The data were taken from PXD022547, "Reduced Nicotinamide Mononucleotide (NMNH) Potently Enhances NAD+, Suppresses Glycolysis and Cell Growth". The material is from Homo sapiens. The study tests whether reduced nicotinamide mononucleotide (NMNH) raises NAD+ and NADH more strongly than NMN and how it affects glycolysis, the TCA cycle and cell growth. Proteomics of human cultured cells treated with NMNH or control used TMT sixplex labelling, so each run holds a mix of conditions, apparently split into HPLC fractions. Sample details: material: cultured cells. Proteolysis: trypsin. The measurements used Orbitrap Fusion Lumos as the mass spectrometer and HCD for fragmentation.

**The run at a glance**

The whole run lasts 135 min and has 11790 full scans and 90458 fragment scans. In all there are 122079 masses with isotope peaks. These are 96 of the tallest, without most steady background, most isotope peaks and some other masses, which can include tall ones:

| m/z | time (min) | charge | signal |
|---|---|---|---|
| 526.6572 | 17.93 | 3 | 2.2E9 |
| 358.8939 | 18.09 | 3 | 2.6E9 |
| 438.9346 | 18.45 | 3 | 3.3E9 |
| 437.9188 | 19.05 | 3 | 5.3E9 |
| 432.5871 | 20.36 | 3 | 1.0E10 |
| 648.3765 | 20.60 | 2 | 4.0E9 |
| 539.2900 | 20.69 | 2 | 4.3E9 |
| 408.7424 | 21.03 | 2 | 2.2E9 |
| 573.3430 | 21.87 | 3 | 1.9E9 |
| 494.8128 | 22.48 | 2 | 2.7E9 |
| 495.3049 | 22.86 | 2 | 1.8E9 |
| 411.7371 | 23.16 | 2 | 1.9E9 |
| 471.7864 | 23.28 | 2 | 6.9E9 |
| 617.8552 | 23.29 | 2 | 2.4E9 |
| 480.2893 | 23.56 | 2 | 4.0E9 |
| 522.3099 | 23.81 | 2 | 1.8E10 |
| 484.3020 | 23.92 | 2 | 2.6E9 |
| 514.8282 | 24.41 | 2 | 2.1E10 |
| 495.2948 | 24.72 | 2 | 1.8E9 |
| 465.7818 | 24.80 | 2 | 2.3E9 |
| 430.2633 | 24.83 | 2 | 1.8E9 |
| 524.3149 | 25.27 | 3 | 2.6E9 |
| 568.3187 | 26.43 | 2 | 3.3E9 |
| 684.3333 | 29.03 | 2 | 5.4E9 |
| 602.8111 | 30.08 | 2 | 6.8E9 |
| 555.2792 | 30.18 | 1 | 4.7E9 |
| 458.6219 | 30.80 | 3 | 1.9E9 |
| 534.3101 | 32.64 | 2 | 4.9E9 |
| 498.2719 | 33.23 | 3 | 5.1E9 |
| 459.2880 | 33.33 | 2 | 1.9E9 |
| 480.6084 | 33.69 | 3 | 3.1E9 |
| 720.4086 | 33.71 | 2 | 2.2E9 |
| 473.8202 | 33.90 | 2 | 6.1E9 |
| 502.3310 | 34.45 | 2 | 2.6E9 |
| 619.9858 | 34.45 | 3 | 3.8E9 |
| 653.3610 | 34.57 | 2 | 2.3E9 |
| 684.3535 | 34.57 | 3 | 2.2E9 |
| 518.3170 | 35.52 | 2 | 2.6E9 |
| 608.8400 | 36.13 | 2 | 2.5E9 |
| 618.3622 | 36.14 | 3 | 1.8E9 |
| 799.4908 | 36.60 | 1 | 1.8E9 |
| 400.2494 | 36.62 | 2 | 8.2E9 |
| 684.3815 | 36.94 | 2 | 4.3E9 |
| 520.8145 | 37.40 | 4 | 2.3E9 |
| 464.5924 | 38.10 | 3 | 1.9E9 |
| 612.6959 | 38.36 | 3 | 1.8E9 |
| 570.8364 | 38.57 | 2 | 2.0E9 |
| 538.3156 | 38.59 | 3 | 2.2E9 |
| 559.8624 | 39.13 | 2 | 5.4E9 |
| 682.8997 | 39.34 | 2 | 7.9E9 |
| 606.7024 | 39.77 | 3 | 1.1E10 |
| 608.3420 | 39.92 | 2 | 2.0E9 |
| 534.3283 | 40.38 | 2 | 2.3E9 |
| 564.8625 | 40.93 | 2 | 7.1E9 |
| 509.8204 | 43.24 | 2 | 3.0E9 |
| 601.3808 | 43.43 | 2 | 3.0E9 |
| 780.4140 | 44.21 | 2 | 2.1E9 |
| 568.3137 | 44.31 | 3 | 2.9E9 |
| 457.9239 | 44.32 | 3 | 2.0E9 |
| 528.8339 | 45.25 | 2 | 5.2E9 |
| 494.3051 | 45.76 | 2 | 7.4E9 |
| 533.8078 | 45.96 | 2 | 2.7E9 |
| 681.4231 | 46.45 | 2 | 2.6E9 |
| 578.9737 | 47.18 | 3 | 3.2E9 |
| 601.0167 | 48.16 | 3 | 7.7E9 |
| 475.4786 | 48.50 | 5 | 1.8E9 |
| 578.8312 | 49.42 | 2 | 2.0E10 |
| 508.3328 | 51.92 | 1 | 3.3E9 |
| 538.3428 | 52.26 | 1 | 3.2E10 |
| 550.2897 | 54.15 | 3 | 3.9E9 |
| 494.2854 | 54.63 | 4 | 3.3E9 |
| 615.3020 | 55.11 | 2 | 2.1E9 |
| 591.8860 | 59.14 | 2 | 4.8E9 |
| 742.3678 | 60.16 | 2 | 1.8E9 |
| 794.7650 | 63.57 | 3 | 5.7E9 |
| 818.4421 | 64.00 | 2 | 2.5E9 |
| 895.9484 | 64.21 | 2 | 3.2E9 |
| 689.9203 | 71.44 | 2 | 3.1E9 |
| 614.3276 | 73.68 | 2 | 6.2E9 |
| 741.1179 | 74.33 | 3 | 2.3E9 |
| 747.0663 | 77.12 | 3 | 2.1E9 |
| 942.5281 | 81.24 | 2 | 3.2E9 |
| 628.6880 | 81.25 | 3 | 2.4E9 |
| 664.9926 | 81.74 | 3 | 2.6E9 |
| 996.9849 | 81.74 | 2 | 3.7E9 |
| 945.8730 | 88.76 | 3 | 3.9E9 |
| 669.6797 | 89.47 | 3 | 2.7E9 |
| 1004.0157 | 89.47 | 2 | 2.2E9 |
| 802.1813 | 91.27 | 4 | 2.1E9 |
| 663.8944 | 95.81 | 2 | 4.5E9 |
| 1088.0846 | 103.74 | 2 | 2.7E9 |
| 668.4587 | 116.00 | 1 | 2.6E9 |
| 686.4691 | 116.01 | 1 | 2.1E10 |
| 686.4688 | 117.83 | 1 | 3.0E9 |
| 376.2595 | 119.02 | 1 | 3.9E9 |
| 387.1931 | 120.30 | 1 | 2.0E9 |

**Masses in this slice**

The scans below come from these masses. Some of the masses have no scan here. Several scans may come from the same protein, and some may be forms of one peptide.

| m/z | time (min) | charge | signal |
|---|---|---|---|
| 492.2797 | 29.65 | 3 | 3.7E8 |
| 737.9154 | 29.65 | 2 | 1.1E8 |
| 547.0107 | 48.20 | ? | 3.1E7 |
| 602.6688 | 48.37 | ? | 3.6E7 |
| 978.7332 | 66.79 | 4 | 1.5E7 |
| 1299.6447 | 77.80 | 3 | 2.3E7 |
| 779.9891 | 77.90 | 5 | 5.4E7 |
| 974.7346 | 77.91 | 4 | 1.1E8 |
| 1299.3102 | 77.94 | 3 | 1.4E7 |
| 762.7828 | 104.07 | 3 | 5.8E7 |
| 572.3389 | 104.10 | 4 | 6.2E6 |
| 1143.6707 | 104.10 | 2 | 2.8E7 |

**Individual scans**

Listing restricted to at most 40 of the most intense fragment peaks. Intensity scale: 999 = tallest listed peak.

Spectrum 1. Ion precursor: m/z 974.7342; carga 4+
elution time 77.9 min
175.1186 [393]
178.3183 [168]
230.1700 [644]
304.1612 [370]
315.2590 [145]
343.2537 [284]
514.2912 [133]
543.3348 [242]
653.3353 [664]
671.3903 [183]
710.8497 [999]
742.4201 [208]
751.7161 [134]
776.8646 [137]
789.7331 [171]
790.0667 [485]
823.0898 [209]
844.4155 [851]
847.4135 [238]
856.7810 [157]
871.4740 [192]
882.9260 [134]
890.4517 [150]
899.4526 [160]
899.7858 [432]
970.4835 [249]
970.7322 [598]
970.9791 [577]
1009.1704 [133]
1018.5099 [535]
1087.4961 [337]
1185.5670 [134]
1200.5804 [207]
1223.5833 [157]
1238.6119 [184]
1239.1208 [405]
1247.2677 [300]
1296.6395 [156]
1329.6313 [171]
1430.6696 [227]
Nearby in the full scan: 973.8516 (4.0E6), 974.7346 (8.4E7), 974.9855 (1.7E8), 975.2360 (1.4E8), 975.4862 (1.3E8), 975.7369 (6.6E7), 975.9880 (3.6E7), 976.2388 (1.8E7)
Potential peptides:
* [TMT6plex]-LAEQAERYDDMAAAMK[TMT6plex]NVTELNEPLSNEER	99%
Annotation: [(175.1186, "y1"), (304.1612, "y2"), (844.4155, "y7"), (1087.4961, "y9"), (1200.5804, "y10"), (1329.6313, "y11"), (1430.6696, "y12"), (1238.6119, "y20^2+"), (1009.1704, "y24^3+"), (343.2537, "b1"), (543.3348, "b3"), (671.3903, "b4"), (742.4201, "b5"), (871.4740, "b6"), (514.2912, "b7^2+"), (653.3353, "b9^2+"), (710.8497, "b10^2+"), (847.4135, "b13^2+"), (882.9260, "b14^2+"), (751.7161, "b16^3+"), (789.7331, "b17^3+"), (899.4526, "b20^3+"), (315.2590, "a1"), (970.4835, "p-NH3^4+"), (230.1700, "tag ion"), (899.7858, "b20^3+ isotope"), (970.7322, "p-NH3^4+ isotope"), (970.9791, "p-NH3^4+ 2nd isotope"), (1239.1208, "y20^2+ isotope")]

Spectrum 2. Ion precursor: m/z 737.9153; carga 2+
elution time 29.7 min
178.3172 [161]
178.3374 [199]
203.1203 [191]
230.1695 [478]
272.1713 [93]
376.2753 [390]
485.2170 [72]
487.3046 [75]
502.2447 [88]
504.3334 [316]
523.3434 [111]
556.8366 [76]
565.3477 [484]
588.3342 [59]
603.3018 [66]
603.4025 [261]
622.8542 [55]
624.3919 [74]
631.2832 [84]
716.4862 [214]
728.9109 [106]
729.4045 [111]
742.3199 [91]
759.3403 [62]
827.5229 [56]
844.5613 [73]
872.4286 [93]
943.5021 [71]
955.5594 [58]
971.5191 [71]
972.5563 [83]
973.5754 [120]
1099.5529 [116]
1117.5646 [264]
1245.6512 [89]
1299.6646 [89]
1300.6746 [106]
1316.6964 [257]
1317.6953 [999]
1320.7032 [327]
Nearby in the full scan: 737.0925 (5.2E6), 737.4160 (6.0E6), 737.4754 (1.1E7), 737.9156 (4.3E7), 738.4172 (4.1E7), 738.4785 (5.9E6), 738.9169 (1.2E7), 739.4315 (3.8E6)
Potential peptides:
* MVDREQLVQK[TMT6plex]	99%
Annotation: [(376.2753, "y1"), (504.3334, "y2"), (603.4025, "y3"), (716.4862, "y4"), (973.5754, "y6"), (487.3046, "y6^2+"), (565.3477, "y7^2+"), (622.8542, "y8^2+"), (502.2447, "b4"), (631.2832, "b5"), (759.3403, "b6"), (872.4286, "b7"), (1099.5529, "b9"), (827.5229, "y5-NH3"), (556.8366, "y7-NH3^2+"), (485.2170, "b4-NH3"), (742.3199, "b6-NH3"), (203.1203, "a2"), (728.9109, "p-H2O^2+"), (729.4045, "p-NH3^2+"), (230.1695, "tag ion")]

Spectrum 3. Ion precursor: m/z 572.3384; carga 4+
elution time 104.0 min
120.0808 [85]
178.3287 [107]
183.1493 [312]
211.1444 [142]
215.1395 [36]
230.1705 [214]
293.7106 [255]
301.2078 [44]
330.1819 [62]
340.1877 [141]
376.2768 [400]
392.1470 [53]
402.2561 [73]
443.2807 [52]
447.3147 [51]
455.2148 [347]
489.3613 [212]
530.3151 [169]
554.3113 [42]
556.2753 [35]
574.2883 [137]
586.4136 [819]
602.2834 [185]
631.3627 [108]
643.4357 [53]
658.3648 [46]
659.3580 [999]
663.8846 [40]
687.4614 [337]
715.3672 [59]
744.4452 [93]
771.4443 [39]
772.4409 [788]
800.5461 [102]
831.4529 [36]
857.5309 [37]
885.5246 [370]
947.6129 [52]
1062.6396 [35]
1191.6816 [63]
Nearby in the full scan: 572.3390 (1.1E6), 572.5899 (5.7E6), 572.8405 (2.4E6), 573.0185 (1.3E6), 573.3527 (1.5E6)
Potential peptides:
* [TMT6plex]-ATQELIPIEDFITPLK[TMT6plex]	99%
Annotation: [(376.2768, "y1"), (489.3613, "y2"), (586.4136, "y3"), (293.7106, "y3^2+"), (687.4614, "y4"), (800.5461, "y5"), (947.6129, "y6"), (1062.6396, "y7"), (1191.6816, "y8"), (301.2078, "b1"), (402.2561, "b2"), (530.3151, "b3"), (659.3580, "b4"), (772.4409, "b5"), (885.5246, "b6"), (631.3627, "a4"), (744.4452, "a5"), (857.5309, "a6"), (183.1493, "IP-CO internal"), (211.1444, "IP internal"), (215.1395, "IT internal"), (340.1877, "PIE internal"), (392.1470, "EDF internal"), (455.2148, "PIED internal"), (602.2834, "PIEDF internal"), (715.3672, "PIEDFI internal"), (120.0808, "F immonium"), (230.1705, "tag ion")]

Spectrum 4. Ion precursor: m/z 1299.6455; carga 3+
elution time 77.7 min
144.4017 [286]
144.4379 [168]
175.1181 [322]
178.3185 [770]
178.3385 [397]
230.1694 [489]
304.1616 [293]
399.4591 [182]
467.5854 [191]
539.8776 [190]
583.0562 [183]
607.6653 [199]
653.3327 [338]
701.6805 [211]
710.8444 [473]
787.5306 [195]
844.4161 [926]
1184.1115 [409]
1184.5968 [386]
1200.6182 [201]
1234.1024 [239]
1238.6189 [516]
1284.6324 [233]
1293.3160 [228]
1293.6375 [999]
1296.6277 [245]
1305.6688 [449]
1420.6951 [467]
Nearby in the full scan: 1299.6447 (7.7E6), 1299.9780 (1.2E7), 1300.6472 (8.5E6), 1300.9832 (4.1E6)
Potential peptides:
* [TMT6plex]-LAEQAERYDDMAAAMK[TMT6plex]NVTELNEPLSNEER isolated at M+1	45%
* [TMT6plex]-LAEQAERYDDMAAAMK[TMT6plex]N[Deamidated]VTELNEPLSNEER	15%
Either deamidation, or the instrument picked a heavier isotope.
Annotation (best match): [(175.1181, "y1"), (304.1616, "y2"), (844.4161, "y7"), (1238.6189, "y20^2+"), (1305.6688, "b9"), (653.3327, "b9^2+"), (1420.6951, "b10"), (710.8444, "b10^2+"), (1184.1115, "b17^2+"), (1293.3160, "p-H2O^3+"), (1293.6375, "p-NH3^3+"), (230.1694, "tag ion")]

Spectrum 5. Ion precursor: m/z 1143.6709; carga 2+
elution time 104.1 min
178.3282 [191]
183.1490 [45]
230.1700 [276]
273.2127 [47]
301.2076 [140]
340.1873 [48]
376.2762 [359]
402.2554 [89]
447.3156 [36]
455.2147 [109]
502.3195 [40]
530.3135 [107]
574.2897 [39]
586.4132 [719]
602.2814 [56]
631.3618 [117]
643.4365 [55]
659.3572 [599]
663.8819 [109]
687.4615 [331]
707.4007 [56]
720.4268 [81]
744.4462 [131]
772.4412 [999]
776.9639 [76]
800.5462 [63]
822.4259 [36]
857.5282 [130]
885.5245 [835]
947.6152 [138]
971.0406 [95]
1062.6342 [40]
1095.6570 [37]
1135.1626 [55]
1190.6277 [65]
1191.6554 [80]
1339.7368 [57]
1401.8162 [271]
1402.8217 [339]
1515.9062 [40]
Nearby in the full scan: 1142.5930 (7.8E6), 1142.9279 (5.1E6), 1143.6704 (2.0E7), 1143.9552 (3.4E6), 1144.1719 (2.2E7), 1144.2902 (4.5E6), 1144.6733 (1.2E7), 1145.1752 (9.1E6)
Same neutral mass as scan 3, in a different charge state and at about the same time. The peaks in common include that scan's b5, b6, y1, y3, y4, y5, y6 and y7.
Potential peptides:
* [TMT6plex]-ATQELIPIEDFITPLK[TMT6plex]	99%
Annotation: [(376.2762, "y1"), (586.4132, "y3"), (687.4615, "y4"), (800.5462, "y5"), (947.6152, "y6"), (1062.6342, "y7"), (1401.8162, "y10"), (301.2076, "b1"), (402.2554, "b2"), (530.3135, "b3"), (659.3572, "b4"), (772.4412, "b5"), (885.5245, "b6"), (1095.6570, "b8"), (1339.7368, "b10"), (273.2127, "a1"), (502.3195, "a3"), (631.3618, "a4"), (744.4462, "a5"), (857.5282, "a6"), (1135.1626, "p-NH3^2+"), (340.1873, "PIE internal"), (455.2147, "PIED internal"), (602.2814, "PIEDF internal"), (230.1700, "tag ion"), (1402.8217, "y10 isotope")]

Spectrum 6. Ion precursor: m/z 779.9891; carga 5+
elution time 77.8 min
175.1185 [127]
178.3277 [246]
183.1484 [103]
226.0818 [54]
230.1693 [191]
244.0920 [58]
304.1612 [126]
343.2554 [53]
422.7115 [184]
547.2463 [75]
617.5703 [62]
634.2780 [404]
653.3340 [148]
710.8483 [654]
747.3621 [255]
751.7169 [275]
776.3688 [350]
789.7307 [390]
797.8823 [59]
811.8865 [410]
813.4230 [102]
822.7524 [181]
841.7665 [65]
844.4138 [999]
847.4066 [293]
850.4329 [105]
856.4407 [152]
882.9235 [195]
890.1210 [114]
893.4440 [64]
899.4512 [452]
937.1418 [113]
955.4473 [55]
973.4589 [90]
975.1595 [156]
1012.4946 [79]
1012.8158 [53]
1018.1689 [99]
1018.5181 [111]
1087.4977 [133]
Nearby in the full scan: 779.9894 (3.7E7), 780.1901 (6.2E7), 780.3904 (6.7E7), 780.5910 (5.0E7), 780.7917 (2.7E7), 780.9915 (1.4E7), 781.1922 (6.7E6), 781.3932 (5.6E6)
The same neutral mass as scan 1, in a different charge state and at about the same time. Shared peaks include scan 1's b14^2+, b16^3+, b17^3+, b20^3+, y1, y2, y7 and y9.
Potential peptides:
* [TMT6plex]-LAEQAERYDDMAAAMK[TMT6plex]NVTELNEPLSNEER	99%
Annotation: [(175.1185, "y1"), (304.1612, "y2"), (547.2463, "y4"), (634.2780, "y5"), (747.3621, "y6"), (844.4138, "y7"), (422.7115, "y7^2+"), (973.4589, "y8"), (1087.4977, "y9"), (343.2554, "b1"), (653.3340, "b9^2+"), (710.8483, "b10^2+"), (776.3688, "b11^2+"), (811.8865, "b12^2+"), (847.4066, "b13^2+"), (882.9235, "b14^2+"), (751.7169, "b16^3+"), (789.7307, "b17^3+"), (822.7524, "b18^3+"), (856.4407, "b19^3+"), (899.4512, "b20^3+"), (937.1418, "b21^3+"), (975.1595, "b22^3+"), (1018.1689, "b23^3+"), (955.4473, "y8-H2O"), (226.0818, "NE-H2O internal"), (244.0920, "NE internal"), (230.1693, "tag ion")]

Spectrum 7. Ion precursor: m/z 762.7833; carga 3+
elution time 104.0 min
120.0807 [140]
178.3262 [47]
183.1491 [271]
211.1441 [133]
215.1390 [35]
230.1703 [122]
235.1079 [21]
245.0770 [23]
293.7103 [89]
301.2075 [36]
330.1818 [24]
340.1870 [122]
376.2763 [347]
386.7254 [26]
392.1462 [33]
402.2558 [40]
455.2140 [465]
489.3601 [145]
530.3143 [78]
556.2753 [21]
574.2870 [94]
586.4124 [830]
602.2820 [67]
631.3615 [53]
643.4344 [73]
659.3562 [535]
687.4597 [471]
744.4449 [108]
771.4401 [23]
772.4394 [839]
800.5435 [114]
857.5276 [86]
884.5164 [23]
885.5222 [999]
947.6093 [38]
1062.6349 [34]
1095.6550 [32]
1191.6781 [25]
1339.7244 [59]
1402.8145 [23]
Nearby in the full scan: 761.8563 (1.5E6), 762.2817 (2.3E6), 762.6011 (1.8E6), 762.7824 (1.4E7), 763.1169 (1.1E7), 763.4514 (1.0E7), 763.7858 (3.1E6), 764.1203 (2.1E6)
The same neutral mass as scan 5, in a different charge state and at about the same time. Recurring here: that scan's b8, b10, y1, y3, y4, y5, y6 and y7.
Potential peptides:
* [TMT6plex]-ATQELIPIEDFITPLK[TMT6plex]	99%
Annotation: [(376.2763, "y1"), (489.3601, "y2"), (586.4124, "y3"), (293.7103, "y3^2+"), (687.4597, "y4"), (800.5435, "y5"), (947.6093, "y6"), (1062.6349, "y7"), (1191.6781, "y8"), (301.2075, "b1"), (402.2558, "b2"), (530.3143, "b3"), (659.3562, "b4"), (772.4394, "b5"), (885.5222, "b6"), (1095.6550, "b8"), (1339.7244, "b10"), (631.3615, "a4"), (744.4449, "a5"), (857.5276, "a6"), (183.1491, "IP-CO internal"), (211.1441, "IP internal"), (215.1390, "IT internal"), (245.0770, "ED internal"), (340.1870, "PIE internal"), (392.1462, "EDF internal"), (455.2140, "PIED internal"), (602.2820, "PIEDF internal"), (120.0807, "F immonium"), (230.1703, "tag ion")]

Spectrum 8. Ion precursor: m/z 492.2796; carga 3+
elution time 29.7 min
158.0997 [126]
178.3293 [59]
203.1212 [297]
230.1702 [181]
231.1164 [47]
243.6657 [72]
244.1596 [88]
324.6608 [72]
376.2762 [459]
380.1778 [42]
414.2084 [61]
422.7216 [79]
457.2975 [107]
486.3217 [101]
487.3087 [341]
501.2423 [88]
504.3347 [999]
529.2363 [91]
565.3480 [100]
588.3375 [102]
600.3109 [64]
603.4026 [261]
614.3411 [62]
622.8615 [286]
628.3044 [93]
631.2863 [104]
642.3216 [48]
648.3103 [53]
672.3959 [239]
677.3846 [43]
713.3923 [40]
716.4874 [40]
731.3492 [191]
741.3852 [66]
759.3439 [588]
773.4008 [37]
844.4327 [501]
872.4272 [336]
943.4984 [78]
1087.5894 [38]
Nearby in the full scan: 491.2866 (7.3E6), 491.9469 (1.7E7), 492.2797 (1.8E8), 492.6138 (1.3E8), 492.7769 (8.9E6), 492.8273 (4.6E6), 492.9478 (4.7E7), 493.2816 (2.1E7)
The same neutral mass as scan 2, at another charge and at about the same time. Shared peaks include that scan's b6, b7, y1, y2, y3, y4, y7^2+ and y8^2+.
Potential peptides:
* MVDREQLVQK[TMT6plex]	99%
Annotation: [(376.2762, "y1"), (504.3347, "y2"), (603.4026, "y3"), (716.4874, "y4"), (565.3480, "y7^2+"), (622.8615, "y8^2+"), (672.3959, "y9^2+"), (231.1164, "b2"), (631.2863, "b5"), (759.3439, "b6"), (380.1778, "b6^2+"), (872.4272, "b7"), (486.3217, "y2-H2O"), (487.3087, "y2-NH3"), (244.1596, "y2-NH3^2+"), (203.1212, "a2"), (731.3492, "a6"), (844.4327, "a7"), (414.2084, "REQ internal"), (529.2363, "DREQ internal"), (230.1702, "tag ion")]

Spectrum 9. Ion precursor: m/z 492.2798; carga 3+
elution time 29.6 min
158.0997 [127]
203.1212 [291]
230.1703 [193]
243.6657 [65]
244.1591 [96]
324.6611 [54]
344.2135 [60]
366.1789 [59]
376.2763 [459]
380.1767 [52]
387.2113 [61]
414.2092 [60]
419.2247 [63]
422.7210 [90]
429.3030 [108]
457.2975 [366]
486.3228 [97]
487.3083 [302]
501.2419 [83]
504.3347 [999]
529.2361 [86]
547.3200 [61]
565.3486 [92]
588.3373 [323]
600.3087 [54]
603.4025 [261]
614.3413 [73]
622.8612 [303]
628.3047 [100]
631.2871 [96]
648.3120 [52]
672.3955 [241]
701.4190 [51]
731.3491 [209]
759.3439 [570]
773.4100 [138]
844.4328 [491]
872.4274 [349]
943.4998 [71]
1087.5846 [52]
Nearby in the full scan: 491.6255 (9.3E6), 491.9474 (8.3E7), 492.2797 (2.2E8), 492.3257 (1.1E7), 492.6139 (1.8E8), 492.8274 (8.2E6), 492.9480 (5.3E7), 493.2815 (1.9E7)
Same precursor as scan 8 and at about the same time. Shared peaks include scan 8's b6^2+, b7, y1, y2, y3, y7^2+, y8^2+ and y9^2+.
Potential peptides:
* MVDREQLVQK[TMT6plex]	99%
Annotation: [(376.2763, "y1"), (504.3347, "y2"), (603.4025, "y3"), (565.3486, "y7^2+"), (622.8612, "y8^2+"), (672.3955, "y9^2+"), (631.2871, "b5"), (759.3439, "b6"), (380.1767, "b6^2+"), (872.4274, "b7"), (486.3228, "y2-H2O"), (487.3083, "y2-NH3"), (244.1591, "y2-NH3^2+"), (203.1212, "a2"), (731.3491, "a6"), (844.4328, "a7"), (414.2092, "REQ internal"), (529.2361, "DREQ internal"), (230.1703, "tag ion")]

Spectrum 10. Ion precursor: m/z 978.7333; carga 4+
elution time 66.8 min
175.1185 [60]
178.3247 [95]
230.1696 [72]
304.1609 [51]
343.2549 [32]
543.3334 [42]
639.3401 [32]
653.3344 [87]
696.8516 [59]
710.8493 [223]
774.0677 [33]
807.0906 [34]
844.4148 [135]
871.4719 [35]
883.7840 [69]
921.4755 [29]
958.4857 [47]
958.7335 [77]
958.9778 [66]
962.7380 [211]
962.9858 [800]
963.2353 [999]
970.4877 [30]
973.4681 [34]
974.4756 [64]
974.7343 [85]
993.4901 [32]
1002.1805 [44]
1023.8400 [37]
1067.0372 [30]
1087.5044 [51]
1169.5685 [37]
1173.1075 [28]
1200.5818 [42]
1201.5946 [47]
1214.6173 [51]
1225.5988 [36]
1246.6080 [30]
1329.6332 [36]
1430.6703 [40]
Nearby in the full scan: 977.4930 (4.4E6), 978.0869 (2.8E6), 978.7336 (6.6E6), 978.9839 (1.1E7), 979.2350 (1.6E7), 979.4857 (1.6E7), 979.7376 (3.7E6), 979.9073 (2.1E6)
Against scan 6, this peptide measures about 15.99 Da heavier. Shared peaks include that scan's b1, b9^2+, b10^2+, y1, y2, y7, y8 and y9.
Potential peptides:
* [TMT6plex]-LAEQAERYDDM[Oxidation]AAAMK[TMT6plex]NVTELNEPLSNEER	60%
* [TMT6plex]-LAEQAERYDDMAAAM[Oxidation]K[TMT6plex]NVTELNEPLSNEER	25%
Localization is not certain.
Annotation (best match): [(175.1185, "y1"), (304.1609, "y2"), (844.4148, "y7"), (973.4681, "y8"), (1087.5044, "y9"), (1200.5818, "y10"), (1329.6332, "y11"), (1430.6703, "y12"), (1173.1075, "y19^2+"), (1246.6080, "y20^2+"), (343.2549, "b1"), (543.3334, "b3"), (871.4719, "b6"), (653.3344, "b9^2+"), (710.8493, "b10^2+"), (1214.6173, "y20-CH4SO^2+"), (962.7380, "p-CH4SO^4+"), (974.4756, "p-NH3^4+"), (230.1696, "tag ion"), (962.9858, "p-CH4SO^4+ isotope"), (963.2353, "p-CH4SO^4+ 2nd isotope"), (974.7343, "p-NH3^4+ isotope"), (1201.5946, "y10 isotope")]

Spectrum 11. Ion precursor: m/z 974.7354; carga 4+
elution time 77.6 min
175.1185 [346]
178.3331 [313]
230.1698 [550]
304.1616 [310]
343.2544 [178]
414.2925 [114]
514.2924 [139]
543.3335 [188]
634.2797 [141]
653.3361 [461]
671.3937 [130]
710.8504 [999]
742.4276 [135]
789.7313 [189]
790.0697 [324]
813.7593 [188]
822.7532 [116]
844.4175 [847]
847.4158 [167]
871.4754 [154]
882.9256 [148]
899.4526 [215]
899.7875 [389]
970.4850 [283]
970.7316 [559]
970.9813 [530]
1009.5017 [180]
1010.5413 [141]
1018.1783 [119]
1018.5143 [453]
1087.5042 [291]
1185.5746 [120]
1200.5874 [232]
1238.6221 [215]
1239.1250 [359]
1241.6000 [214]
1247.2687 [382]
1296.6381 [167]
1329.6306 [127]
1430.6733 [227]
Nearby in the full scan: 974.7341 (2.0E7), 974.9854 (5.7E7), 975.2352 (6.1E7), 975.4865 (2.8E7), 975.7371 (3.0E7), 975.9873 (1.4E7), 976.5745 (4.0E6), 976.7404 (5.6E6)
Same neutral mass as scan 6, in a different charge state and at about the same time. The peaks in common include that scan's b18^3+, b20^3+, b23^3+, y1, y2, y5, y7 and y9.
Potential peptides:
* [TMT6plex]-LAEQAERYDDMAAAMK[TMT6plex]NVTELNEPLSNEER	99%
Annotation: [(175.1185, "y1"), (304.1616, "y2"), (634.2797, "y5"), (844.4175, "y7"), (1087.5042, "y9"), (1200.5874, "y10"), (1329.6306, "y11"), (1430.6733, "y12"), (1238.6221, "y20^2+"), (343.2544, "b1"), (414.2925, "b2"), (543.3335, "b3"), (671.3937, "b4"), (742.4276, "b5"), (871.4754, "b6"), (514.2924, "b7^2+"), (653.3361, "b9^2+"), (710.8504, "b10^2+"), (882.9256, "b14^2+"), (789.7313, "b17^3+"), (822.7532, "b18^3+"), (899.4526, "b20^3+"), (1018.1783, "b23^3+"), (1010.5413, "b7-NH3"), (970.4850, "p-NH3^4+"), (230.1698, "tag ion"), (790.0697, "b17^3+ isotope"), (899.7875, "b20^3+ isotope"), (970.7316, "p-NH3^4+ isotope"), (970.9813, "p-NH3^4+ 2nd isotope"), (1239.1250, "y20^2+ isotope")]

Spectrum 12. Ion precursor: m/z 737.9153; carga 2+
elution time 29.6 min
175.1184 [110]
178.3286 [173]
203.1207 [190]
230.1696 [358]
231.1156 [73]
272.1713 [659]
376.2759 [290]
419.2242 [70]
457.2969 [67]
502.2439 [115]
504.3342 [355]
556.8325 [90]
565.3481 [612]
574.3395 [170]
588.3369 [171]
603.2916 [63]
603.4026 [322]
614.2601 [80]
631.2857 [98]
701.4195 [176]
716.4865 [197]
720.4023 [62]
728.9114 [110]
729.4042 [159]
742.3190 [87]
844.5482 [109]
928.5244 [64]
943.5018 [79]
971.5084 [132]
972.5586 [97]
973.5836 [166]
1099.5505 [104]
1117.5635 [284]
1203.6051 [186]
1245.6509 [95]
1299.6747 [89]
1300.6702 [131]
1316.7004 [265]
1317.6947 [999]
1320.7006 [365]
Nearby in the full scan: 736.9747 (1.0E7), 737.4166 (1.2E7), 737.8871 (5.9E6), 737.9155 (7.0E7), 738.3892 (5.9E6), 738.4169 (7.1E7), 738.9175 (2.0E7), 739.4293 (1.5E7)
The same precursor as scan 2 and at about the same time. The peaks in common include that scan's b5, b9, y1, y2, y3, y4, y6 and y7^2+.
Potential peptides:
* MVDREQLVQK[TMT6plex]	99%
Annotation: [(376.2759, "y1"), (504.3342, "y2"), (603.4026, "y3"), (716.4865, "y4"), (844.5482, "y5"), (973.5836, "y6"), (565.3481, "y7^2+"), (231.1156, "b2"), (502.2439, "b4"), (631.2857, "b5"), (1099.5505, "b9"), (556.8325, "y7-NH3^2+"), (614.2601, "b5-NH3"), (742.3190, "b6-NH3"), (203.1207, "a2"), (603.2916, "a5"), (728.9114, "p-H2O^2+"), (729.4042, "p-NH3^2+"), (230.1696, "tag ion")]

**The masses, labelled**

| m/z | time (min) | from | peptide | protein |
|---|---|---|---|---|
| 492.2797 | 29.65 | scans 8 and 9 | MVDREQLVQK[TMT6plex] | YWHAG |
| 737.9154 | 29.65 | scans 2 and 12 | MVDREQLVQK[TMT6plex] | YWHAG |
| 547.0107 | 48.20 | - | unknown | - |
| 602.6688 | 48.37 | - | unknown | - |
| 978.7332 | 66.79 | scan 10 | [TMT6plex]-LAEQAERYDDM[Oxidation]AAAMK[TMT6plex]NVTELNEPLSNEER (site uncertain) | YWHAG |
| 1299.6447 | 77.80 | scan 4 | [TMT6plex]-LAEQAERYDDMAAAMK[TMT6plex]NVTELNEPLSNEER isolated at M+1 (only a guess) | YWHAG, if the peptide is right |
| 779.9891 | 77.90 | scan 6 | [TMT6plex]-LAEQAERYDDMAAAMK[TMT6plex]NVTELNEPLSNEER | YWHAG |
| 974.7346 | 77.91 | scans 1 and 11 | [TMT6plex]-LAEQAERYDDMAAAMK[TMT6plex]NVTELNEPLSNEER | YWHAG |
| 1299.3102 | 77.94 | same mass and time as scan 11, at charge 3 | [TMT6plex]-LAEQAERYDDMAAAMK[TMT6plex]NVTELNEPLSNEER | YWHAG |
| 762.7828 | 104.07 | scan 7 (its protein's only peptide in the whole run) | [TMT6plex]-ATQELIPIEDFITPLK[TMT6plex] | MRPL40 (rests on one peptide) |
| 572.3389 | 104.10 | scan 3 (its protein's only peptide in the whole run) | [TMT6plex]-ATQELIPIEDFITPLK[TMT6plex] | MRPL40 (rests on one peptide) |
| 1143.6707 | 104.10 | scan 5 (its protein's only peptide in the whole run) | [TMT6plex]-ATQELIPIEDFITPLK[TMT6plex] | MRPL40 (rests on one peptide) |

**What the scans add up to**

- Scans 1, 2, 6, 8, 9, 10, 11 and 12: 2 peptides of 14-3-3 protein gamma (YWHAG, P61981). These scans cover residues 1-10 and 13-42 of its 247 residues. Scan 4 may belong here too.